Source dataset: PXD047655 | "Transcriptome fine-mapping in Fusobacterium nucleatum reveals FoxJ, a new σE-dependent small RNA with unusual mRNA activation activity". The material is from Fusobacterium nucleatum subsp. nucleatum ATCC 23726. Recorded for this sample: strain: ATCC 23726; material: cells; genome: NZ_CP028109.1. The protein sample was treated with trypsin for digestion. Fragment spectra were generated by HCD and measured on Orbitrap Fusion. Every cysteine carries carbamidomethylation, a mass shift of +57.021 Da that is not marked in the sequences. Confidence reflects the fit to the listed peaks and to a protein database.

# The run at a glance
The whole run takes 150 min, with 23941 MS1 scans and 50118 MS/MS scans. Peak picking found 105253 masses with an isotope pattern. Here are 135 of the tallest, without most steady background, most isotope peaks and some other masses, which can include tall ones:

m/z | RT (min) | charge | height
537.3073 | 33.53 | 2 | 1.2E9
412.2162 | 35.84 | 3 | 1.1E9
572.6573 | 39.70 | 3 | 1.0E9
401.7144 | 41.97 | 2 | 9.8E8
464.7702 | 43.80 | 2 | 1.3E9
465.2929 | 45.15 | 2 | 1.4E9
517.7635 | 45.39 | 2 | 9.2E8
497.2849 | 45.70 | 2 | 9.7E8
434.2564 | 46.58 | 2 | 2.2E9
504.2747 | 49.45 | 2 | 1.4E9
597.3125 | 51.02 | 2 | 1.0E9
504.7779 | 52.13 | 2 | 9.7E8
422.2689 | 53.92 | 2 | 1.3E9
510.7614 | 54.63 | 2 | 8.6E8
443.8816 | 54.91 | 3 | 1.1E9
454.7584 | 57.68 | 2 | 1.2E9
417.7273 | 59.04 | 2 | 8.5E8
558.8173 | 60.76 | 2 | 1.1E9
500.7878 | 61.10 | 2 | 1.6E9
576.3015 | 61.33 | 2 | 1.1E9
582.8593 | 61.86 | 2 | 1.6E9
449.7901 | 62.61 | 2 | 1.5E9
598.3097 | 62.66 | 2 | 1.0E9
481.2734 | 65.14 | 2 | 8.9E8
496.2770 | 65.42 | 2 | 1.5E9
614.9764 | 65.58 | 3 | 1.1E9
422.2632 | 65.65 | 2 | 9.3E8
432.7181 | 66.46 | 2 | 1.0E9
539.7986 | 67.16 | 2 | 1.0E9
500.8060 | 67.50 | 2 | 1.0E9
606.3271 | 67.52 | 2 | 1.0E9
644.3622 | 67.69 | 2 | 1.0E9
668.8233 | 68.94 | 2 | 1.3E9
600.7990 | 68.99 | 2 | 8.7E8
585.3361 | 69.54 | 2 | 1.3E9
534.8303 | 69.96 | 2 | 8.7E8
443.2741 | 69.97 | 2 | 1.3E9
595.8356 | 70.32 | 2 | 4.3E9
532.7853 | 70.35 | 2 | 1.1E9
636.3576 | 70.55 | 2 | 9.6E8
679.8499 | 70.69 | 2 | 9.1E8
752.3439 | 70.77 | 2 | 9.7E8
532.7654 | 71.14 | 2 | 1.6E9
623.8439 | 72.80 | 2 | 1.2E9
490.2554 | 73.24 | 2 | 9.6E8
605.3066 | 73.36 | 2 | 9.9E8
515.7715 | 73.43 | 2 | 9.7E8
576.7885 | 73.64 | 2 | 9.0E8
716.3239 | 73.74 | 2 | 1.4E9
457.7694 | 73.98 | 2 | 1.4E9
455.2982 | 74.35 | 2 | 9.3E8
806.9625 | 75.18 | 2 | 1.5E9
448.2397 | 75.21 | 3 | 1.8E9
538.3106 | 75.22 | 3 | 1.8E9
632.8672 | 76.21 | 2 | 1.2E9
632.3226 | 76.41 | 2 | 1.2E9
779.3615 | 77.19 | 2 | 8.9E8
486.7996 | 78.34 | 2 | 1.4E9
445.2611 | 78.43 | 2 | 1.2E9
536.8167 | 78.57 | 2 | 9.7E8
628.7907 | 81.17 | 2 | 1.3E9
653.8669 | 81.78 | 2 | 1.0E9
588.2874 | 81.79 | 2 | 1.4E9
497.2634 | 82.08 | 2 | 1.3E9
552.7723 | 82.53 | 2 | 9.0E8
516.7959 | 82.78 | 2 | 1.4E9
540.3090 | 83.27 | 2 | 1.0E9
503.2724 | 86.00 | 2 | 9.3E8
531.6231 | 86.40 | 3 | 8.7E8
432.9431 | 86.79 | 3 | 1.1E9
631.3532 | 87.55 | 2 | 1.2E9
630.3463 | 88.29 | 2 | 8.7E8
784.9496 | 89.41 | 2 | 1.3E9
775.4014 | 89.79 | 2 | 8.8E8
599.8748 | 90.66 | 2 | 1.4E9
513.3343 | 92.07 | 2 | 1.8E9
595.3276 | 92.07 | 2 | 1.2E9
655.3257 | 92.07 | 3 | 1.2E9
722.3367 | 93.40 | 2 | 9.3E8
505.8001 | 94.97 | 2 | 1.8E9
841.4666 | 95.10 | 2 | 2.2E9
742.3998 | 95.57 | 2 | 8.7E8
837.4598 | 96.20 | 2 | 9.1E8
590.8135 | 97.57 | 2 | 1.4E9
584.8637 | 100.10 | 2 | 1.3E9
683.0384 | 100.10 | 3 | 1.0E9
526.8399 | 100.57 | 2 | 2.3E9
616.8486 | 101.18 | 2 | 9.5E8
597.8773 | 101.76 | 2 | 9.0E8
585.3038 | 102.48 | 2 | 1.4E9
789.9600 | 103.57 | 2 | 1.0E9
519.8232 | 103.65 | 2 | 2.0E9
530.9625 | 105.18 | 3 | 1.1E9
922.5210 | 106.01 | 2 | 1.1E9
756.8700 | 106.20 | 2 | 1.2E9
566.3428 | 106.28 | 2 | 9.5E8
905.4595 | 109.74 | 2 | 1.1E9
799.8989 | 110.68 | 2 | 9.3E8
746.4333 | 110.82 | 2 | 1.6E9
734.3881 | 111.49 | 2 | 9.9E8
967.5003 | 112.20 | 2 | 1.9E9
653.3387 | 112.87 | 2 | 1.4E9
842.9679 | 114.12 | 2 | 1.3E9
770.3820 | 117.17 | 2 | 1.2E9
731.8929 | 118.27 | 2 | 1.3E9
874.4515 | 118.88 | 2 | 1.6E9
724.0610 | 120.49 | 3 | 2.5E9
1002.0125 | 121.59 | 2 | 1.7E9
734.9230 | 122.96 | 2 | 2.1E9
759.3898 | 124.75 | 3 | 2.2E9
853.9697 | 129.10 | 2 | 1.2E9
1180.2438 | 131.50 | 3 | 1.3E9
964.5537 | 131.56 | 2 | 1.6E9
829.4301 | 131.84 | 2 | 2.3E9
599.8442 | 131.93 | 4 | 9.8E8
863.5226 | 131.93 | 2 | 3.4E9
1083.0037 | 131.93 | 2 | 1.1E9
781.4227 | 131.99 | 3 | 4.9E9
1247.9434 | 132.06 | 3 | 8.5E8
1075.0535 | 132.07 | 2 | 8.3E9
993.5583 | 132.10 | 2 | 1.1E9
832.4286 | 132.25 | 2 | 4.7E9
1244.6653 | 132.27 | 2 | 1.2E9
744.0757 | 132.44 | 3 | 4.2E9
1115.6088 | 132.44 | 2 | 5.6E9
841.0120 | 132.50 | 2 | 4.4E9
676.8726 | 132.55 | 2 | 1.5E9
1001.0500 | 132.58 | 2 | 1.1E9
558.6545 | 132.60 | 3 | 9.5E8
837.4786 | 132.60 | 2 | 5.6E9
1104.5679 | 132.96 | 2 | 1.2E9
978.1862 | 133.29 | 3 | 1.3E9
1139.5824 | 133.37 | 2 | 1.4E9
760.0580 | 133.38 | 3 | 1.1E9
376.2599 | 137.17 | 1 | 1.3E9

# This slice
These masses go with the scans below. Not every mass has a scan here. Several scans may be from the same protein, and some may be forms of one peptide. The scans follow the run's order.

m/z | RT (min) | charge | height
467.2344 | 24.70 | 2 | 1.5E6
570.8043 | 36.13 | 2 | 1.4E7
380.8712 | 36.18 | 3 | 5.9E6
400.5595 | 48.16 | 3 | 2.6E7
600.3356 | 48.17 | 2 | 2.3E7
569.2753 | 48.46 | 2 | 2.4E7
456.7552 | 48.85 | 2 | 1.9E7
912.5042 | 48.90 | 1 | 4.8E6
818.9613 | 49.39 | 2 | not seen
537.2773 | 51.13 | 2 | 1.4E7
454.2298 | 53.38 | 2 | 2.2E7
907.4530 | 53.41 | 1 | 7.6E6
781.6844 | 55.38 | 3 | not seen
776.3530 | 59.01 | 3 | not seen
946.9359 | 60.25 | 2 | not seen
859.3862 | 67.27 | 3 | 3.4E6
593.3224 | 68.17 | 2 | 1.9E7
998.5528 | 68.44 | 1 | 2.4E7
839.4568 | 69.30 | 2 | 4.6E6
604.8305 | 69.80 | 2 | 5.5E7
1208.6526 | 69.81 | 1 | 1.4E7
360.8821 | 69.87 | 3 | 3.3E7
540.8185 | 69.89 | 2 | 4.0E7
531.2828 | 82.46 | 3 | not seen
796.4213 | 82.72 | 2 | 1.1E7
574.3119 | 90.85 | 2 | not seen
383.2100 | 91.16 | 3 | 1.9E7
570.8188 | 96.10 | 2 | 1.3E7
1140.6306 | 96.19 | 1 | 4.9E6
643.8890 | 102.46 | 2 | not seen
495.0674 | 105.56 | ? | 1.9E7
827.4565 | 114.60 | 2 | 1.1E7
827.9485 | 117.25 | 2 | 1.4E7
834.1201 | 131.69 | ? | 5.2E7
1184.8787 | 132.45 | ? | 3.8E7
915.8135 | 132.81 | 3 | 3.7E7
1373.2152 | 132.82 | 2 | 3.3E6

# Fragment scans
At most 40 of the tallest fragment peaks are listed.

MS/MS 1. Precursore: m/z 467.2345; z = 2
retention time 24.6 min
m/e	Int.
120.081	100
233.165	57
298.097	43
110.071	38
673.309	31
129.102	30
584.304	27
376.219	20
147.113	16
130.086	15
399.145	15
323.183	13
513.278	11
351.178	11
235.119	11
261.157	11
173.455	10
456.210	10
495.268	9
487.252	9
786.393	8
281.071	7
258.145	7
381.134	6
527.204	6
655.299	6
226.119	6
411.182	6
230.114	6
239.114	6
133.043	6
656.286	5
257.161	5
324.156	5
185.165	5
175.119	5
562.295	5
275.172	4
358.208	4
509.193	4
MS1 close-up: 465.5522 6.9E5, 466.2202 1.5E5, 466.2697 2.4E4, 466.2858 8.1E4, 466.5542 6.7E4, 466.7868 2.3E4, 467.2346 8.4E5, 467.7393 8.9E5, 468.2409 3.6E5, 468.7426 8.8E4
Peak identities:
mz,ion
147.113,y1 +K
275.172,y2 +Q
376.219,y3 +T
513.278,y4 +H
673.309,y5 +C
786.393,y6 +I
261.157,b2 +FI
129.102,y1-18
130.086,y1-17
257.161,y2-18
258.145,y2-17
358.208,y3-18
495.268,y4-18
655.299,y5-18
656.286,y5-17
233.165,a2
230.114,internal TQ
239.114,internal HT
298.097,internal CH
381.134,internal CHT-18
399.145,internal CHT
411.182,internal ICH
527.204,internal CHTQ
110.071,Imm-H
120.081,Imm-F
133.043,Imm-C(cam)
Assignment: FICHTQK
Confidence: very strong
Source protein: UDP-N-acetylmuramate--L-alanine ligase (murC, Q8RDQ2)

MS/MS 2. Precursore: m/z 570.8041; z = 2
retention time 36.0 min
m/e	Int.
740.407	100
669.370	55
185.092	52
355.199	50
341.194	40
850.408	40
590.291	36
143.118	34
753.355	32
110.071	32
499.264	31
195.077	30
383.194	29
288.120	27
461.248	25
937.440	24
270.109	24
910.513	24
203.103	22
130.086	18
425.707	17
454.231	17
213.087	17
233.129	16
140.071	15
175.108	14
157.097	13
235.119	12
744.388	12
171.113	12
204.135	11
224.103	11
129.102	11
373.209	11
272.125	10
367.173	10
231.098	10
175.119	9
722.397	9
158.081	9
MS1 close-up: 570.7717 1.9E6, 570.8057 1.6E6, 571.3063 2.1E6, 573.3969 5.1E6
Peak identities:
mz,ion
204.135,y2 +GK
341.194,y3 +H
499.264,y5 +GT
669.370,y7 +VA
740.407,y8 +A
910.513,y10 +GI
231.098,b2 +ET
288.120,b3 +G
129.102,y1-18
130.086,y1-17
722.397,y8-18
213.087,b2-18
270.109,b3-18
383.194,b4-18
454.231,b5-18
203.103,a2
143.118,internal GI-28
171.113,internal GI
367.173,internal AGTH
110.071,Imm-H
Assignment: ETGIAVAGTHGK
Confidence: very strong
Source protein: UDP-N-acetylmuramate--L-alanine ligase (murC, Q8RDQ2)

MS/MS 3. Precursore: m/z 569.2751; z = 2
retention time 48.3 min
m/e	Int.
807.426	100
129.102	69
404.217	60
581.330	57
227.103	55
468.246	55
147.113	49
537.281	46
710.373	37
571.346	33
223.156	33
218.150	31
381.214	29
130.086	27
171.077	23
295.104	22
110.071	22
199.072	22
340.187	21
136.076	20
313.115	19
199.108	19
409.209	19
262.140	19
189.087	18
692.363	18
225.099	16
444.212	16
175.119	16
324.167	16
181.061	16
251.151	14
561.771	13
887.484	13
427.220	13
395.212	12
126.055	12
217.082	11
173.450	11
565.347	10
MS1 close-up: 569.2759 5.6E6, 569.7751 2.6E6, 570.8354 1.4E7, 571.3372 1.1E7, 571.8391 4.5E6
Peak identities:
mz,ion
147.113,y1 +K
218.150,y2 +A
381.214,y3 +Y
468.246,y4 +S
581.330,y5 +L
710.373,y6 +E
807.426,y7 +P
404.217,y7(2+)
217.082,b2 +ES
129.102,y1-18
130.086,y1-17
692.363,y6-18
395.212,y7-18(2+)
199.072,b2-18
313.115,b3-18
189.087,a2
199.108,internal PE-28
227.103,internal PE
340.187,internal PEL
427.220,internal PELS
136.076,Imm-Y
Assignment: ESNPELSYAK
Confidence: very strong
Source protein: UDP-N-acetylmuramate--L-alanine ligase (murC, Q8RDQ2)

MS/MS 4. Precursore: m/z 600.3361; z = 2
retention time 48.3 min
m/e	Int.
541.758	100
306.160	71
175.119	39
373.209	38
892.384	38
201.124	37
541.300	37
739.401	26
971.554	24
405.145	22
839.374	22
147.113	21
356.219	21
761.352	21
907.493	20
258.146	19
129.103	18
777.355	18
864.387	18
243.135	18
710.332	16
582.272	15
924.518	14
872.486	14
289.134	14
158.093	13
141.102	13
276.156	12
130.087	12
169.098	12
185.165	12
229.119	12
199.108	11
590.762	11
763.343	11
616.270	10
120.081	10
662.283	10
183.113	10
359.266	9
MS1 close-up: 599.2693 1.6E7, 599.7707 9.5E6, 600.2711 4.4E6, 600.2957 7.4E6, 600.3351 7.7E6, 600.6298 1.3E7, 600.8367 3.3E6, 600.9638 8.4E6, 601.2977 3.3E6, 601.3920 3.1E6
Peak identities:
mz,ion
147.113,y1 +K
276.156,y2 +E
872.486,y7
971.554,y8 +V
229.119,b2 +EV
924.518,b8
129.103,y1-18
130.087,y1-17
258.146,y2-18
907.493,b8-17
201.124,a2
Assignment: EVVTRLPEEK
Confidence: strong
Source protein: UDP-N-acetylmuramate--L-alanine ligase (murC, Q8RDQ2)
Probable co-eluting peptide: DSREQFEMR, 2+, precursor 599.27. Ions: y1 175.119, y2 306.160, y4 582.272, b5 616.270, y5 710.332, b6 763.343, y6 839.374, b7 892.384

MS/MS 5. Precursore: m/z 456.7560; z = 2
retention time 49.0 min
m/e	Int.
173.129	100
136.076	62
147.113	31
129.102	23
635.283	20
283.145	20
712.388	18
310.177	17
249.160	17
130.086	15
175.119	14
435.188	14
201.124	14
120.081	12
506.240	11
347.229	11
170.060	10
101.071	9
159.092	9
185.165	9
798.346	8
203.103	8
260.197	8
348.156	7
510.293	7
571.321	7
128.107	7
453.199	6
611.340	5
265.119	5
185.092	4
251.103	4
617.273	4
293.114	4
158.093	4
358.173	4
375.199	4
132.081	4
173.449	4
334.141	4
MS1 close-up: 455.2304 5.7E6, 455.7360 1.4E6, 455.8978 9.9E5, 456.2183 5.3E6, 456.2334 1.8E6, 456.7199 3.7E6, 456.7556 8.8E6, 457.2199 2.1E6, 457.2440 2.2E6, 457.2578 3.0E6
Peak identities:
mz,ion
147.113,y1 +K
260.197,y2 +I
347.229,y3 +S
510.293,y4 +Y
611.340,y5 +T
712.388,y6 +T
201.124,b2 +TV
129.102,y1-18
130.086,y1-17
173.129,a2
185.092,internal TT-18
203.103,internal TT
251.103,internal YS
265.119,internal TY
453.199,internal TTYS
136.076,Imm-Y
Assignment: TVTTYSIK
Confidence: very strong
Source protein: UDP-N-acetylmuramate--L-alanine ligase (murC, Q8RDQ2)

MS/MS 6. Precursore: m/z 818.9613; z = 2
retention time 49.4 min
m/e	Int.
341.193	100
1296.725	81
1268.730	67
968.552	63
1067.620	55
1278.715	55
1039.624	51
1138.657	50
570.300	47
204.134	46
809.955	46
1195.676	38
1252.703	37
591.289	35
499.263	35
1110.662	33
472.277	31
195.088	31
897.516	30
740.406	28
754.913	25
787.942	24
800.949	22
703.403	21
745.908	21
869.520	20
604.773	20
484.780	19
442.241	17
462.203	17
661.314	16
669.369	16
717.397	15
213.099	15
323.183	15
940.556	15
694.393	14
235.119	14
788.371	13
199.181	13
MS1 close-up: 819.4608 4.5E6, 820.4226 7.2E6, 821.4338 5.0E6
Relative to scan 2, the neutral mass is about 496.31 Da heavier. Recurring here: scan 2's y2, y3, y5, y7 and y8.
Peak identities:
mz,ion
204.134,y2 +GK
341.193,y3 +H
442.241,y4 +T
499.263,y5 +G
570.300,y6 +A
669.369,y7 +V
740.406,y8 +A
897.516,b8
968.552,b9 +A
484.780,b9(2+)
1067.620,b10 +V
1138.657,b11 +A
1195.676,b12 +G
1296.725,b13 +T
717.397,b14(2+) +H
745.908,b15(2+) +G
323.183,y3-18
1278.715,b13-18
199.181,a2
869.520,a8
940.556,a9
1039.624,a10
1110.662,a11
1268.730,a13
809.955,precursor-18(2+)
195.088,internal HG
Assignment: LLNRETGIAVAGTHGK
Confidence: very strong
Source protein: UDP-N-acetylmuramate--L-alanine ligase (murC, Q8RDQ2)

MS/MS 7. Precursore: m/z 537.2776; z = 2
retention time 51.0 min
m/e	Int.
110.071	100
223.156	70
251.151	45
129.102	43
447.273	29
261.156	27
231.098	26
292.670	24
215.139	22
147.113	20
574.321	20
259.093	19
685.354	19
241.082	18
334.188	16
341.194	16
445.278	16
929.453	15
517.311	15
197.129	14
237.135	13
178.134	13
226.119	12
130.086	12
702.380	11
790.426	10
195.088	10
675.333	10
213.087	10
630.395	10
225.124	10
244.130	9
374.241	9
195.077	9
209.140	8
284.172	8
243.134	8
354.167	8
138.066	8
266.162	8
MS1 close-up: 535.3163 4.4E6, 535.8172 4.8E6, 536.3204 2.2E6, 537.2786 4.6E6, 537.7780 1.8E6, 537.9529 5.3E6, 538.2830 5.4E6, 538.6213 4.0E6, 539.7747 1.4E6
Peak identities:
mz,ion
147.113,y1 +K
261.156,y2 +N
374.241,y3 +L
445.278,y4 +A
574.321,y5 +E
702.380,y6 +Q
259.093,b2 +EE
129.102,y1-18
130.086,y1-17
244.130,y2-17
685.354,y6-17
241.082,b2-18
354.167,b3-18
231.098,a2
Assignment: EEIQEALNK
Confidence: very strong
Source protein: UDP-N-acetylmuramate--L-alanine ligase (murC, Q8RDQ2)

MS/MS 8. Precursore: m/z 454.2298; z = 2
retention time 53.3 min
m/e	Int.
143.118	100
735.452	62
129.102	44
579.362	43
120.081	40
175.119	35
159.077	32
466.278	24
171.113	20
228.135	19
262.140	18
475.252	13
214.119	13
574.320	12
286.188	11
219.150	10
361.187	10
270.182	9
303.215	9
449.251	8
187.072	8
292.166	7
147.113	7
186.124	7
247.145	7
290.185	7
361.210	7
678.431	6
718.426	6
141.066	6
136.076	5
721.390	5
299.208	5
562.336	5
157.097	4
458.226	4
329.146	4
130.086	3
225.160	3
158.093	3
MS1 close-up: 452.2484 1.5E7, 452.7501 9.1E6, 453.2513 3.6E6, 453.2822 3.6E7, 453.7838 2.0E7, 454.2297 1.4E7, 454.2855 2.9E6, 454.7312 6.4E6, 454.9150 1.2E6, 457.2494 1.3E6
Peak identities:
mz,ion
147.113,y1 +K
262.140,y2 +D
361.210,y3 +V
475.252,y4 +N
574.320,y5 +V
721.390,y6 +F
187.072,b2 +DA
129.102,y1-18
130.086,y1-17
458.226,y4-17
159.077,a2
329.146,internal NVD
361.187,internal FVN
120.081,Imm-F
Assignment: DAFVNVDK
Confidence: very strong
Source protein: UDP-N-acetylmuramate--L-alanine ligase (murC, Q8RDQ2)
Probable co-eluting peptide: GIGVLYKR, 2+, precursor 453.28. Ions: b2 171.113, y1 175.119, b3 228.135, y2 303.215, y3 466.278, y4 579.362, y5 678.431, y6 735.452

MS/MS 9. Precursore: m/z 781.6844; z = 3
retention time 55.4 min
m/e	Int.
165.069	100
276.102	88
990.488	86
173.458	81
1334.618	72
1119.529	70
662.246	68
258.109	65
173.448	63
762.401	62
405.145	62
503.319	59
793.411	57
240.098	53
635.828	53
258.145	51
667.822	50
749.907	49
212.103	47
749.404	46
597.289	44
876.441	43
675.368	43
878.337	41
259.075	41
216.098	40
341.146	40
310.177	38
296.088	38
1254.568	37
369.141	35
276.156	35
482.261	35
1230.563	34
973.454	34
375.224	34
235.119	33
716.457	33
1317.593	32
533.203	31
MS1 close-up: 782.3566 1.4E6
Peak identities:
mz,ion
276.156,y2 +EK
375.224,y3 +V
503.319,y4 +K
675.368,y6 +GD
762.401,y7 +S
876.441,y8 +N
990.488,y9 +N
1119.529,y10 +E
1334.618,y12 +SQ
276.102,b2 +M(+15.99)Q
405.145,b3 +E
533.203,b4 +Q
662.246,b5 +E
258.145,y2-18
973.454,y9-17
1230.563,y11-17
1317.593,y12-17
212.103,b2-64
259.075,b2-17
341.146,b3-64
878.337,b7-18
216.098,internal SQ
240.098,internal QE-18
258.109,internal QE
Assignment: M(+15.99)QEQEFSLSQENNSGDKVEK
Confidence: very strong
Source protein: Uncharacterized protein (HMPREF0397_0003, D5R9W8)

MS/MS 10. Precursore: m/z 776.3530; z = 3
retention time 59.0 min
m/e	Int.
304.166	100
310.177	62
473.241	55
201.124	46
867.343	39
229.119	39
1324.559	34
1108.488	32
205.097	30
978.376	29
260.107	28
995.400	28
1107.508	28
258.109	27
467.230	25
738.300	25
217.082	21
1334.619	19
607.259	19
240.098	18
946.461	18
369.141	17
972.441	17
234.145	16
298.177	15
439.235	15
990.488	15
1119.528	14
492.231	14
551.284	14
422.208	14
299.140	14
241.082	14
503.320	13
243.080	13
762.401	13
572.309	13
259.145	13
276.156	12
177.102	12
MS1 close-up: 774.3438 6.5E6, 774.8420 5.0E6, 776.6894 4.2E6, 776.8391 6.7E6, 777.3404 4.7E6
Compared with scan 9, the neutral mass is about 15.99 Da lighter. The peaks in common include that scan's y2, y4, y7, y9, y10 and y12. Shifted by that mass: that scan's b2 to 260.107.
Peak identities:
mz,ion
276.156,y2 +EK
503.320,y4 +KV
762.401,y7 +SGD
990.488,y9 +NN
1119.528,y10 +E
1334.619,y12 +SQ
260.107,b2 +MQ
243.080,b2-17
Assignment: MQEQEFSLSQENNSGDKVEK
Confidence: strong
Source protein: Uncharacterized protein (HMPREF0397_0003, D5R9W8)

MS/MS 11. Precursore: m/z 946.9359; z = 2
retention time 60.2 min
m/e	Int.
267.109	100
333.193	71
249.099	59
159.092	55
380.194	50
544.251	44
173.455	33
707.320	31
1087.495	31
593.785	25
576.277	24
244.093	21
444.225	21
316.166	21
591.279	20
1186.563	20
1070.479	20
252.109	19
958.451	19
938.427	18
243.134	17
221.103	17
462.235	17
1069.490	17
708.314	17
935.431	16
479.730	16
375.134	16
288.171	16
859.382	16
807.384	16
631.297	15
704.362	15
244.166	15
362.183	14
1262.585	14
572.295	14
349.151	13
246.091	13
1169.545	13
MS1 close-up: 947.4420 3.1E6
Peak identities:
mz,ion
333.193,y2 +WK
462.235,y3 +E
576.277,y4 +N
707.320,y5 +M
935.431,y7 +EV
1262.585,y10 +NNV
267.109,b2 +EH
380.194,b3 +I
631.297,b5 +NH
859.382,b7 +NN
958.451,b8 +V
479.730,b8(2+)
1087.495,b9 +E
544.251,b9(2+)
1186.563,b10 +V
593.785,b10(2+)
316.166,y2-17
444.225,y3-18
249.099,b2-18
362.183,b3-18
1069.490,b9-18
1169.545,b10-17
938.427,precursor-17(2+)
244.093,internal NE
246.091,internal MN
252.109,internal NH
375.134,internal MNE
159.092,Imm-W
Assignment: EHINHNNVEVMNEWK
Confidence: very strong
Source protein: UDP-N-acetylmuramate--L-alanine ligase (murC, Q8RDQ2)

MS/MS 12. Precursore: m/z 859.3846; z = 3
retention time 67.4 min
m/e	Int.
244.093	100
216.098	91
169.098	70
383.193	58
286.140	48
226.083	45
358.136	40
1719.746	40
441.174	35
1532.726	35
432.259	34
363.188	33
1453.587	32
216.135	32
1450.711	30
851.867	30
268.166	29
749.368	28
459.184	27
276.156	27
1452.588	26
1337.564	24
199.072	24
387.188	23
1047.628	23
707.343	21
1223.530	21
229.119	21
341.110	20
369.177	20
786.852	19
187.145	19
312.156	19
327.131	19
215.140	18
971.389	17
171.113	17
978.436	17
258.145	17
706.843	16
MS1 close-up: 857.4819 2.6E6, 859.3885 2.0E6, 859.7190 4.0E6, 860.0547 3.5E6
Peak identities:
mz,ion
276.156,y2 +KE
363.188,y3 +S
749.368,y6 +KEE
978.436,y8 +ND
1223.530,y10 +NM
1337.564,y11 +N
1452.588,y12 +D
1719.746,y15 +PAV
244.093,b2 +NE
358.136,b3 +N
459.184,b4 +T
258.145,y2-18
851.867,y15-17(2+)
226.083,b2-18
341.110,b3-17
441.174,b4-18
216.098,a2
169.098,internal PA
171.113,internal GI
187.145,internal TL-28
215.140,internal TL
216.135,internal SK
229.119,internal LD
268.166,internal GIP
286.140,internal LDG
369.177,internal KEE-18
383.193,internal DGIP
387.188,internal KEE
1453.587,y12 isotope
Assignment: NENTLDGIPAVDNNMNDKEESKE
Confidence: very strong
Source protein: Uncharacterized protein (HMPREF0397_0003, D5R9W8)

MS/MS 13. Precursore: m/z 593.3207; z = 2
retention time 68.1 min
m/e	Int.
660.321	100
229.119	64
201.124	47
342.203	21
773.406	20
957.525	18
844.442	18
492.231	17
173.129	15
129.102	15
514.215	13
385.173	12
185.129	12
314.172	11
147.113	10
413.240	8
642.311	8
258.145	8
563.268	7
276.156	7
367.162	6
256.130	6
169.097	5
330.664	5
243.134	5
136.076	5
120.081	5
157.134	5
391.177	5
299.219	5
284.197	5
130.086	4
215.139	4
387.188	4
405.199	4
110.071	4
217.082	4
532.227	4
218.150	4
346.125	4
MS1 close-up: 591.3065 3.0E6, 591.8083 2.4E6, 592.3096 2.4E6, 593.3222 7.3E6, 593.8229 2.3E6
Peak identities:
mz,ion
147.113,y1 +K
276.156,y2 +E
405.199,y3 +E
492.231,y4 +S
563.268,y5 +A
660.321,y6 +P
330.664,y6(2+)
773.406,y7 +L
844.442,y8 +A
957.525,y9 +L
229.119,b2 +VE
342.203,b3 +L
413.240,b4 +A
129.102,y1-18
130.086,y1-17
258.145,y2-18
387.188,y3-18
642.311,y6-18
201.124,a2
157.134,internal LA-28
169.097,internal PA
185.129,internal LA
215.139,internal EL-28
217.082,internal SE
243.134,internal EL
256.130,internal PAS
314.172,internal ELA
346.125,internal SEE
385.173,internal PASE
514.215,internal PASEE
Assignment: VELALPASEEK
Confidence: very strong
Source protein: Uncharacterized protein (HMPREF0397_0003, D5R9W8)

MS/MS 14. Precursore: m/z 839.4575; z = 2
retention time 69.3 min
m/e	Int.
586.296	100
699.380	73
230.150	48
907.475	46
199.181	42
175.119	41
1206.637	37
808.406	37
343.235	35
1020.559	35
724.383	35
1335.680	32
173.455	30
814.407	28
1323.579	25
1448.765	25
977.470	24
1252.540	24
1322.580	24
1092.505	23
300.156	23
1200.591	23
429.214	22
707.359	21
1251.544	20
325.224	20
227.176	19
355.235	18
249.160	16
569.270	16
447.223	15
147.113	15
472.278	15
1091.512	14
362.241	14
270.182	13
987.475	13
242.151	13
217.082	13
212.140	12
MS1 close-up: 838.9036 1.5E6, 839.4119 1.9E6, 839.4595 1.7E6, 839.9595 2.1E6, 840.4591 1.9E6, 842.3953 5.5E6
Peak identities:
mz,ion
147.113,y1 +K
362.241,y3 +SK
707.359,y6 +SEE
808.406,y7 +T
907.475,y8 +V
1020.559,y9 +L
1206.637,y10 +W
1335.680,y11 +E
1448.765,y12 +I
230.150,b2 +TK
343.235,b3 +I
472.278,b4 +E
212.140,b2-18
325.224,b3-18
429.214,internal IEW
Assignment: TKIEWLVTSEESKK
Confidence: very strong
Source protein: Uncharacterized protein (HMPREF0397_0003, D5R9W8)
Probable co-eluting peptide: LIQACNYDIPNAER, 2+, precursor 838.91. Ions: y1 175.119, b2 227.176, b3 355.235, y5 586.296, y6 699.380, y7 814.407, y8 977.470, y9 1091.512, y10 1251.544, y11 1322.580

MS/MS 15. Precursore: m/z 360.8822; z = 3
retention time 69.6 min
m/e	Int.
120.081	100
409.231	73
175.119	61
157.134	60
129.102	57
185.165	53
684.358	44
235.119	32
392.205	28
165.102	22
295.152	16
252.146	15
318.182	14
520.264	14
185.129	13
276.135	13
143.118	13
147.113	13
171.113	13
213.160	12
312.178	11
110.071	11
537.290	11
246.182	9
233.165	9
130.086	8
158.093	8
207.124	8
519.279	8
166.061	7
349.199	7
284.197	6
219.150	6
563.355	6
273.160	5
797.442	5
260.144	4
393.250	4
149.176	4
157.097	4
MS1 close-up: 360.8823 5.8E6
Peak identities:
mz,ion
175.119,y1 +R
312.178,y2 +H
409.231,y3 +P
537.290,y4 +Q
684.358,y5 +F
797.442,y6 +I
213.160,b2 +LV
284.197,b3 +A
158.093,y1-17
295.152,y2-17
392.205,y3-17
519.279,y4-18
520.264,y4-17
185.165,a2
143.118,internal VA-28
157.134,internal AI-28
171.113,internal VA
185.129,internal AI
207.124,internal PH-28
235.119,internal PH
276.135,internal FQ
110.071,Imm-H
120.081,Imm-F
Assignment: LVAIFQPHR
Confidence: very strong
Source protein: UDP-N-acetylmuramate--L-alanine ligase (murC, Q8RDQ2)

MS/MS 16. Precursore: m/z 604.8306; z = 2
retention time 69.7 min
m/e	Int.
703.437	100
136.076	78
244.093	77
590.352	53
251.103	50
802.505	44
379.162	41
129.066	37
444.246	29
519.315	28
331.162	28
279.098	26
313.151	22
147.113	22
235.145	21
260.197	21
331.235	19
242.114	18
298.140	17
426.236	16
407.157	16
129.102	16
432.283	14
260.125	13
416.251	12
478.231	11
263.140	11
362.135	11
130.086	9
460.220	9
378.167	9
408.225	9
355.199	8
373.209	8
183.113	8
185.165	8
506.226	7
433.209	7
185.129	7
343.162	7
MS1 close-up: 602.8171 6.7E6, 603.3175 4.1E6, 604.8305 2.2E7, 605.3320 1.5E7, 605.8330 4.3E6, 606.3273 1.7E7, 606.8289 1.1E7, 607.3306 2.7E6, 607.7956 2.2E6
Peak identities:
mz,ion
147.113,y1 +K
260.197,y2 +I
331.235,y3 +A
432.283,y4 +T
519.315,y5 +S
590.352,y6 +A
703.437,y7 +I
802.505,y8 +V
129.066,b2 +GA
244.093,b3 +D
407.157,b4 +Y
506.226,b5 +V
129.102,y1-18
130.086,y1-17
379.162,a4
478.231,a5
185.129,internal IA
235.145,internal YV-28
242.114,internal AST-18
251.103,internal DY-28
260.125,internal AST
263.140,internal YV
279.098,internal DY
331.162,internal ASTA
373.209,internal IAST
378.167,internal DYV
136.076,Imm-Y
Assignment: GADYVIASTAIK
Confidence: very strong
Source protein: UDP-N-acetylmuramate--L-alanine ligase (murC, Q8RDQ2)

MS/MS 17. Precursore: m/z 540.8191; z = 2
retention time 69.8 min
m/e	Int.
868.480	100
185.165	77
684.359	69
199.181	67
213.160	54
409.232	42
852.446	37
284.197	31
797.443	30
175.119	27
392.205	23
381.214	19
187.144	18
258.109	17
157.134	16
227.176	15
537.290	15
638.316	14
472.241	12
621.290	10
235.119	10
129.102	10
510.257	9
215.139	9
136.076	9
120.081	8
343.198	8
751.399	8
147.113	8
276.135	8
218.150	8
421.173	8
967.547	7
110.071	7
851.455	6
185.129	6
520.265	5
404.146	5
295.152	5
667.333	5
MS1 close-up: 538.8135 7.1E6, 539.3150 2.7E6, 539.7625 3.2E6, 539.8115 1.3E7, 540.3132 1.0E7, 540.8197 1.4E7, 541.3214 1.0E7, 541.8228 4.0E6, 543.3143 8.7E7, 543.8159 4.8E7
The same neutral mass as scan 15, in a different charge state and at about the same time. Recurring here: that scan's b2, b3, y1, y3, y4, y5 and y6.
Peak identities:
mz,ion
175.119,y1 +R
409.232,y3 +PH
537.290,y4 +Q
684.359,y5 +F
797.443,y6 +I
868.480,y7 +A
967.547,y8 +V
213.160,b2 +LV
284.197,b3 +A
295.152,y2-17
392.205,y3-17
520.265,y4-17
667.333,y5-17
851.455,y7-17
185.165,a2
157.134,internal AI-28
185.129,internal AI
235.119,internal PH
276.135,internal FQ
110.071,Imm-H
120.081,Imm-F
Assignment: LVAIFQPHR
Confidence: very strong
Source protein: UDP-N-acetylmuramate--L-alanine ligase (murC, Q8RDQ2)
Probable co-eluting peptide: IITIQEYAK, 2+, precursor 539.81. Ions: y1 147.113, y2 218.150, b2 227.176, y3 381.214, y4 510.257, y5 638.316, y6 751.399, y7 852.446

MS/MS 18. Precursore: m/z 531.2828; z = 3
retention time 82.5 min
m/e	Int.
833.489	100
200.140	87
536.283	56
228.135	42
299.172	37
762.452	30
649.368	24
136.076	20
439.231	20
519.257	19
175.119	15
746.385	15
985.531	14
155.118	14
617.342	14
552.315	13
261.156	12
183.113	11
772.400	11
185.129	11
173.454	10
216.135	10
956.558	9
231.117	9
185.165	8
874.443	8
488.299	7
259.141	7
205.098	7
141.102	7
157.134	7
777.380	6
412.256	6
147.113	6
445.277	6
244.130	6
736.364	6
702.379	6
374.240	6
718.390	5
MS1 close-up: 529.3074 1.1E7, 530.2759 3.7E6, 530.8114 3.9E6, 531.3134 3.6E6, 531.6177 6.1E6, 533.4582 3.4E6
Compared with scan 7, this peptide measures about 518.29 Da heavier. The peaks in common include scan 7's y1, y2, y3, y4 and y6. Moved by the same mass: that scan's b2 to 777.380 (b7 here).
Peak identities:
mz,ion
147.113,y1 +K
261.156,y2 +N
374.240,y3 +L
445.277,y4 +A
702.379,y6 +QE
205.098,b2 +FG
777.380,b7
244.130,y2-17
Assignment: FGVSKEEIQEALNK
Confidence: strong
Source protein: UDP-N-acetylmuramate--L-alanine ligase (murC, Q8RDQ2)

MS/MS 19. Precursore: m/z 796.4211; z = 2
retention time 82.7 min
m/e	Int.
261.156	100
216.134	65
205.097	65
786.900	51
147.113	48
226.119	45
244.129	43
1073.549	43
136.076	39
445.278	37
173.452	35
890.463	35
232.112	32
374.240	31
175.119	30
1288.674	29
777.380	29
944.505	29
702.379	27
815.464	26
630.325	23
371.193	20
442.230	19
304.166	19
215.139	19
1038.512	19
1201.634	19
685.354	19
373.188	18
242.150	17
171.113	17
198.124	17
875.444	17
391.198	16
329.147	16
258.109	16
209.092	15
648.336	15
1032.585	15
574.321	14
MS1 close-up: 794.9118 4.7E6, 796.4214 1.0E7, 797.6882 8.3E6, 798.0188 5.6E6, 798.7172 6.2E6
Same neutral mass as scan 18, in a different charge state and at about the same time. Shared peaks include scan 18's b2, b7, y1, y2, y3, y4 and y6.
Peak identities:
mz,ion
147.113,y1 +K
261.156,y2 +N
374.240,y3 +L
445.278,y4 +A
574.321,y5 +E
702.379,y6 +Q
815.464,y7 +I
944.505,y8 +E
1073.549,y9 +E
1201.634,y10 +K
1288.674,y11 +S
205.097,b2 +FG
304.166,b3 +V
391.198,b4 +S
648.336,b6 +KE
777.380,b7 +E
890.463,b8 +I
244.129,y2-17
685.354,y6-17
373.188,b4-18
630.325,b6-18
198.124,internal SK-18
216.134,internal SK
242.150,internal IQ
258.109,internal QE
329.147,internal QEA
371.193,internal EIQ
442.230,internal IQEA
Assignment: FGVSKEEIQEALNK
Confidence: very strong
Source protein: UDP-N-acetylmuramate--L-alanine ligase (murC, Q8RDQ2)

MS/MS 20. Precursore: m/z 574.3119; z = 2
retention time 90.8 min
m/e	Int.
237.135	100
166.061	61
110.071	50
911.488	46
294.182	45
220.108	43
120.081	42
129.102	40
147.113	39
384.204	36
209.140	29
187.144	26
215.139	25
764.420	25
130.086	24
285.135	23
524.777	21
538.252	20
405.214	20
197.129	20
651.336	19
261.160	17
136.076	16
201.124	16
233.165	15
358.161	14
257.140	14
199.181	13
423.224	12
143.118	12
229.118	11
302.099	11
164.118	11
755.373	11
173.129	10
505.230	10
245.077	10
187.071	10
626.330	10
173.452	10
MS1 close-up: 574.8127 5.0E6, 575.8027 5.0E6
Peak identities:
mz,ion
147.113,y1 +K
294.182,y2 +F
423.224,y3 +E
538.252,y4 +D
651.336,y5 +L
764.420,y6 +L
911.488,y7 +F
524.777,y8(2+) +H
237.135,b2 +VH
384.204,b3 +F
129.102,y1-18
130.086,y1-17
405.214,y3-18
209.140,a2
201.124,internal LD-28
229.118,internal LD
233.165,internal FL-28
245.077,internal DE
257.140,internal HF-28
261.160,internal FL
285.135,internal HF
358.161,internal LDE
505.230,internal LDEF
110.071,Imm-H
120.081,Imm-F
Assignment: VHFLLDEFK
Confidence: very strong
Source protein: UDP-N-acetylmuramate--L-alanine ligase (murC, Q8RDQ2)

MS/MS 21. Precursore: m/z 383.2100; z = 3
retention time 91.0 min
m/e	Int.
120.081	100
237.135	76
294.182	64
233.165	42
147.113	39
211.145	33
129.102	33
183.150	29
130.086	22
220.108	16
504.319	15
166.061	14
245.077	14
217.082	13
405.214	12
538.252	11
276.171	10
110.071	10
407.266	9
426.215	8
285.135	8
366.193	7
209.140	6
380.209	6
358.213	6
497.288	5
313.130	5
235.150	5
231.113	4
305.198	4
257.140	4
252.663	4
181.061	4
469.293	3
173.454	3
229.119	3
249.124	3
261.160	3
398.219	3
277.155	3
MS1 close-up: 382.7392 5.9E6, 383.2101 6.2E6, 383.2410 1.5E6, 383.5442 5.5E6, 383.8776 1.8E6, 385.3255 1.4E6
Same neutral mass as scan 20, in a different charge state and at about the same time. Recurring here: that scan's b2, y1, y2 and y4.
Peak identities:
mz,ion
147.113,y1 +K
294.182,y2 +F
538.252,y4 +DE
237.135,b2 +VH
497.288,b4 +FL
129.102,y1-18
130.086,y1-17
276.171,y2-18
277.155,y2-17
405.214,y3-18
366.193,b3-18
209.140,a2
469.293,a4
217.082,internal DE-28
229.119,internal LD
233.165,internal FL-28
245.077,internal DE
257.140,internal HF-28
261.160,internal FL
285.135,internal HF
398.219,internal HFL
110.071,Imm-H
120.081,Imm-F
Assignment: VHFLLDEFK
Confidence: very strong
Source protein: UDP-N-acetylmuramate--L-alanine ligase (murC, Q8RDQ2)

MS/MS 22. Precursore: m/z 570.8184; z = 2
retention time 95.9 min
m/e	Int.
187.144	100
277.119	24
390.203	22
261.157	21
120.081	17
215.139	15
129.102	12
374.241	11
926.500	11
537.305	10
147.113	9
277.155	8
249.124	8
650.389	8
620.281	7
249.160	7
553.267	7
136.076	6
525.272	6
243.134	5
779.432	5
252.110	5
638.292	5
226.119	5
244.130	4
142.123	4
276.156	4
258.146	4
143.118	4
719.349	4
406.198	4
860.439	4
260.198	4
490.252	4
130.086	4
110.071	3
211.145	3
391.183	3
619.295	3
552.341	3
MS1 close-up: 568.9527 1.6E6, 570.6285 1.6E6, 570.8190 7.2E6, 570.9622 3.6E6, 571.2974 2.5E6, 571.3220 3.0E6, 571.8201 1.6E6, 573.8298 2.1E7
Peak identities:
mz,ion
147.113,y1 +K
261.157,y2 +N
374.241,y3 +I
537.305,y4 +Y
650.389,y5 +L
779.432,y6 +E
926.500,y7 +F
215.139,b2 +TI
129.102,y1-18
130.086,y1-17
244.130,y2-17
187.144,a2
243.134,internal EL
249.124,internal FE-28
249.160,internal LY-28
277.119,internal FE
277.155,internal LY
390.203,internal IFE
406.198,internal ELY
553.267,internal FELY
120.081,Imm-F
136.076,Imm-Y
Assignment: TIFELYINK
Confidence: very strong
Source protein: UDP-N-acetylmuramate--L-alanine ligase (murC, Q8RDQ2)
Probable co-eluting peptide: GGHVDATVLGALEVDEK, 3+, precursor 570.63. Ions: b3 252.110, y2 276.156, y3 391.183, y4 490.252, y5 619.295, b7 638.292, y8 860.439

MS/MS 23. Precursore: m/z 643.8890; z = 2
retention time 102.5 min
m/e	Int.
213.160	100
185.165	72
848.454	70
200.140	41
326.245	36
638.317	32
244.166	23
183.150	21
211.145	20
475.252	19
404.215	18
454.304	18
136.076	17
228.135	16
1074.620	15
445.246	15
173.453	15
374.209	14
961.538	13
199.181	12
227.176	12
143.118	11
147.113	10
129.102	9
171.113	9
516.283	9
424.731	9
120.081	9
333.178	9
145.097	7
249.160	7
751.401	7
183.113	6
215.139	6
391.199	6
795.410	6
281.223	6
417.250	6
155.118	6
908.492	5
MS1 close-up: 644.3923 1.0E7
Peak identities:
mz,ion
147.113,y1 +K
333.178,y3 +GE
404.215,y4 +A
475.252,y5 +A
638.317,y6 +Y
751.401,y7 +I
848.454,y8 +P
424.731,y8(2+)
961.538,y9 +L
1074.620,y10 +L
213.160,b2 +VI
326.245,b3 +L
129.102,y1-18
185.165,a2
183.150,internal LP-28
199.181,internal IL-28
211.145,internal LP
227.176,internal IL
374.209,internal PIY
445.246,internal PIYA
516.283,internal PIYAA
136.076,Imm-Y
Assignment: VILLPIYAAGEK
Confidence: very strong
Source protein: UDP-N-acetylmuramate--L-alanine ligase (murC, Q8RDQ2)

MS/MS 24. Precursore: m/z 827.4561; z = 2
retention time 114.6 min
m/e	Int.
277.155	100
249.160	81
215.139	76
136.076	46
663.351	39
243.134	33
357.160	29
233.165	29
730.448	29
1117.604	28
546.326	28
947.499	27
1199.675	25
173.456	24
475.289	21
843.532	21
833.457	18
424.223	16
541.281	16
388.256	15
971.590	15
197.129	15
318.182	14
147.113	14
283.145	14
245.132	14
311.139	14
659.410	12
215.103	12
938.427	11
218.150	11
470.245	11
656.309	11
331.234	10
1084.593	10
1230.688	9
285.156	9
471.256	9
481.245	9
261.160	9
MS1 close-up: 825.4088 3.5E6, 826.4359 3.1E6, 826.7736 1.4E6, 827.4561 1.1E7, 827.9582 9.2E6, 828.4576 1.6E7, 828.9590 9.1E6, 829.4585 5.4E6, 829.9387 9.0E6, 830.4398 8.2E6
Peak identities:
mz,ion
147.113,y1 +K
218.150,y2 +A
331.234,y3 +L
388.256,y4 +G
475.289,y5 +S
663.351,y7 +GM
833.457,y9 +GI
947.499,y10 +N
1117.604,y12 +GI
1230.688,y13 +I
277.155,b2 +IY
424.223,b3 +F
249.160,a2
233.165,internal FI-28
261.160,internal FI
283.145,internal YF-28
285.156,internal GIN
311.139,internal YF
318.182,internal FIG
481.245,internal YFIG
136.076,Imm-Y
Assignment: IYFIGINGIGMSGLAK
Confidence: very strong
Source protein: UDP-N-acetylmuramate--L-alanine ligase (murC, Q8RDQ2)

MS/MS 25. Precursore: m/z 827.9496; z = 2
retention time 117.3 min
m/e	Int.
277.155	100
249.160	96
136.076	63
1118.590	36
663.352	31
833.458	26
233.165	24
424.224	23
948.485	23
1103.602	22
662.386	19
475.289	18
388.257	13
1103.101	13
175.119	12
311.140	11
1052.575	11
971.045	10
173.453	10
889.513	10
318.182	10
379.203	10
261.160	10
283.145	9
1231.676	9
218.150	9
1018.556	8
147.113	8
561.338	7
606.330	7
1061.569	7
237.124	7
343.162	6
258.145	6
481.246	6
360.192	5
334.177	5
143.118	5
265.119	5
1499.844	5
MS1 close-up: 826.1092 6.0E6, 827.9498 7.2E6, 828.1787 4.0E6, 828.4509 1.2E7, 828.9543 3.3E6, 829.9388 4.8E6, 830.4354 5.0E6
Relative to scan 24, the neutral mass is about 0.99 Da heavier. Recurring here: that scan's b2, b3, y1, y2, y4, y5, y7 and y9. Moved by the same mass: scan 24's y10 to 948.485, y12 to 1118.590, y13 to 1231.676.
Peak identities:
mz,ion
147.113,y1 +K
218.150,y2 +A
388.257,y4 +GL
475.289,y5 +S
606.330,y6 +M
663.352,y7 +G
833.458,y9 +GI
948.485,y10 +N(+0.98)
1061.569,y11 +I
1118.590,y12 +G
1231.676,y13 +I
277.155,b2 +IY
424.224,b3 +F
249.160,a2
233.165,internal FI-28
258.145,internal SGL
261.160,internal FI
283.145,internal YF-28
311.140,internal YF
318.182,internal FIG
343.162,internal GIN(+0.98)G
481.246,internal YFIG
136.076,Imm-Y
Assignment: IYFIGIN(+0.98)GIGMSGLAK
Confidence: very strong
Source protein: UDP-N-acetylmuramate--L-alanine ligase (murC, Q8RDQ2)

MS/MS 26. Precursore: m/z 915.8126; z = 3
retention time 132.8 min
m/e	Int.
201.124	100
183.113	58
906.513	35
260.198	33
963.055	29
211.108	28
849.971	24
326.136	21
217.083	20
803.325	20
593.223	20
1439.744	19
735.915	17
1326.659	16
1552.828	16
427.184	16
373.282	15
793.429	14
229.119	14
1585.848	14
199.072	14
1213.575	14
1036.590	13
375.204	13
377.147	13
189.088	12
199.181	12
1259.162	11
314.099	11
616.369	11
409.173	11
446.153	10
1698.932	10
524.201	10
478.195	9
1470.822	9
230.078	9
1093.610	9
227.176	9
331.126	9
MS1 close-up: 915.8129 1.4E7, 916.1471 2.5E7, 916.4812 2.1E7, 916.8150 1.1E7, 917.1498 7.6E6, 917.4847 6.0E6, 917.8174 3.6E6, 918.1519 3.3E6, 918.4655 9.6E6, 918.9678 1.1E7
Peak identities:
mz,ion
260.198,y2 +LK
373.282,y3 +L
616.369,y5 +NE
1470.822,y12
735.915,y12(2+)
1585.848,y13 +D
793.429,y13(2+)
1698.932,y14 +I
849.971,y14(2+)
906.513,y15(2+) +L
963.055,y16(2+) +L
1036.590,y17(2+) +F
1093.610,y18(2+) +N
1259.162,y21(2+) +DTD
229.119,b2 +EV
211.108,b2-18
326.136,b3-18
427.184,b4-18
803.325,b7-18
201.124,a2
189.088,internal DT-28
199.072,internal DT-18
199.181,internal LL-28
217.083,internal DT
227.176,internal LL
230.078,internal DN
331.126,internal TDN
375.204,internal NFL
377.147,internal DNF
446.153,internal DTDN
478.195,internal TDNF
Assignment: EVDTDNFLLIDVLERDLENELLK
Confidence: very strong
Source protein: Uncharacterized protein (HMPREF0397_0003, D5R9W8)

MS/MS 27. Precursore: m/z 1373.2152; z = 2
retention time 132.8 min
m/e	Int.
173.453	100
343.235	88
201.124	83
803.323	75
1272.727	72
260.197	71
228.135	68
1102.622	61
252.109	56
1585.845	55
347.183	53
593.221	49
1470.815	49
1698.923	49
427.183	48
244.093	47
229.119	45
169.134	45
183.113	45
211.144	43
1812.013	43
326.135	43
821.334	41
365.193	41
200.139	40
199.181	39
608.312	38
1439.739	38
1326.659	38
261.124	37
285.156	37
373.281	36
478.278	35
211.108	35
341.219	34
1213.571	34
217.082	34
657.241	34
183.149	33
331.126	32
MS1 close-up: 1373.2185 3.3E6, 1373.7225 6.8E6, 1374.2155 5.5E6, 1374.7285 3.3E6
Same neutral mass as scan 26, in a different charge state and at about the same time. Recurring here: scan 26's b2, y2, y3, y12, y13 and y14.
Peak identities:
mz,ion
260.197,y2 +LK
373.281,y3 +L
1470.815,y12
1585.845,y13 +D
1698.923,y14 +I
1812.013,y15 +L
229.119,b2 +EV
821.334,b7
211.108,b2-18
326.135,b3-18
427.183,b4-18
657.241,b6-17
803.323,b7-18
201.124,a2
331.126,internal TDN
Assignment: EVDTDNFLLIDVLERDLENELLK
Confidence: strong
Source protein: Uncharacterized protein (HMPREF0397_0003, D5R9W8)

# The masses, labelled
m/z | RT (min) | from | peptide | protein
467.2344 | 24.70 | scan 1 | FICHTQK | murC
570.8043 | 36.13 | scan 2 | ETGIAVAGTHGK | murC
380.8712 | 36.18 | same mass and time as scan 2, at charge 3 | ETGIAVAGTHGK | murC
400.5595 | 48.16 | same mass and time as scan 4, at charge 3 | EVVTRLPEEK | murC
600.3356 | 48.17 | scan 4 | EVVTRLPEEK | murC
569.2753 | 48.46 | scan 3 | ESNPELSYAK | murC
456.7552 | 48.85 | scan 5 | TVTTYSIK | murC
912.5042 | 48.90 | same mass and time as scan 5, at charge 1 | TVTTYSIK | murC
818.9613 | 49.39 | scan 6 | LLNRETGIAVAGTHGK | murC
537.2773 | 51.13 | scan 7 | EEIQEALNK | murC
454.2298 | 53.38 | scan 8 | DAFVNVDK | murC
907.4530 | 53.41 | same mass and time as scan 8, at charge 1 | DAFVNVDK | murC
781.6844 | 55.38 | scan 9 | M(+15.99)QEQEFSLSQENNSGDKVEK | Uncharacterized protein (D5R9W8)
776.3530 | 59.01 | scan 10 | MQEQEFSLSQENNSGDKVEK | Uncharacterized protein (D5R9W8)
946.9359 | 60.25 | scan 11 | EHINHNNVEVMNEWK | murC
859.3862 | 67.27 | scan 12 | NENTLDGIPAVDNNMNDKEESKE | Uncharacterized protein (D5R9W8)
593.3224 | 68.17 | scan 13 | VELALPASEEK | Uncharacterized protein (D5R9W8)
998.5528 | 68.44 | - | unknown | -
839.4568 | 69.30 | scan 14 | TKIEWLVTSEESKK | Uncharacterized protein (D5R9W8)
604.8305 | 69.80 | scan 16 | GADYVIASTAIK | murC
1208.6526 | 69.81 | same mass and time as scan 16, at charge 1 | GADYVIASTAIK | murC
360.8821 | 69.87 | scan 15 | LVAIFQPHR | murC
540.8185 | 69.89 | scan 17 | LVAIFQPHR | murC
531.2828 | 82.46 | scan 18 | FGVSKEEIQEALNK | murC
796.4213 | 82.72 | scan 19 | FGVSKEEIQEALNK | murC
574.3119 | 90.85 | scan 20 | VHFLLDEFK | murC
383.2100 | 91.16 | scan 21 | VHFLLDEFK | murC
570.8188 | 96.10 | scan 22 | TIFELYINK | murC
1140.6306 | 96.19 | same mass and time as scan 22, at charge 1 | TIFELYINK | murC
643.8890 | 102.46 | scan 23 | VILLPIYAAGEK | murC
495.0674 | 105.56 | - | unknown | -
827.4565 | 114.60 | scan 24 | IYFIGINGIGMSGLAK | murC
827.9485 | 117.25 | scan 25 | IYFIGIN(+0.98)GIGMSGLAK | murC
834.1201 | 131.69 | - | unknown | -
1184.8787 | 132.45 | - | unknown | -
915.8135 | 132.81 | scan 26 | EVDTDNFLLIDVLERDLENELLK | Uncharacterized protein (D5R9W8)
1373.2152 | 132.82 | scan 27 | EVDTDNFLLIDVLERDLENELLK | Uncharacterized protein (D5R9W8)

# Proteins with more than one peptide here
- Scans 1, 2, 3, 4, 5, 6, 7, 8, 11, 15, 16, 17, 18, 19, 20, 21, 22, 23, 24 and 25: 16 peptides of UDP-N-acetylmuramate--L-alanine ligase (murC, Q8RDQ2). These scans cover residues 12-27, 68-89, 105-120, 204-210, 223-240, 258-266, 295-308, 363-371, 375-403 and 415-429 of its 468 residues.
- Scans 9, 10, 12, 13, 14, 26 and 27: 5 peptides of Uncharacterized protein (HMPREF0397_0003, D5R9W8). These scans cover residues 1-20, 68-81, 99-121 and 296-329 of its 329 residues.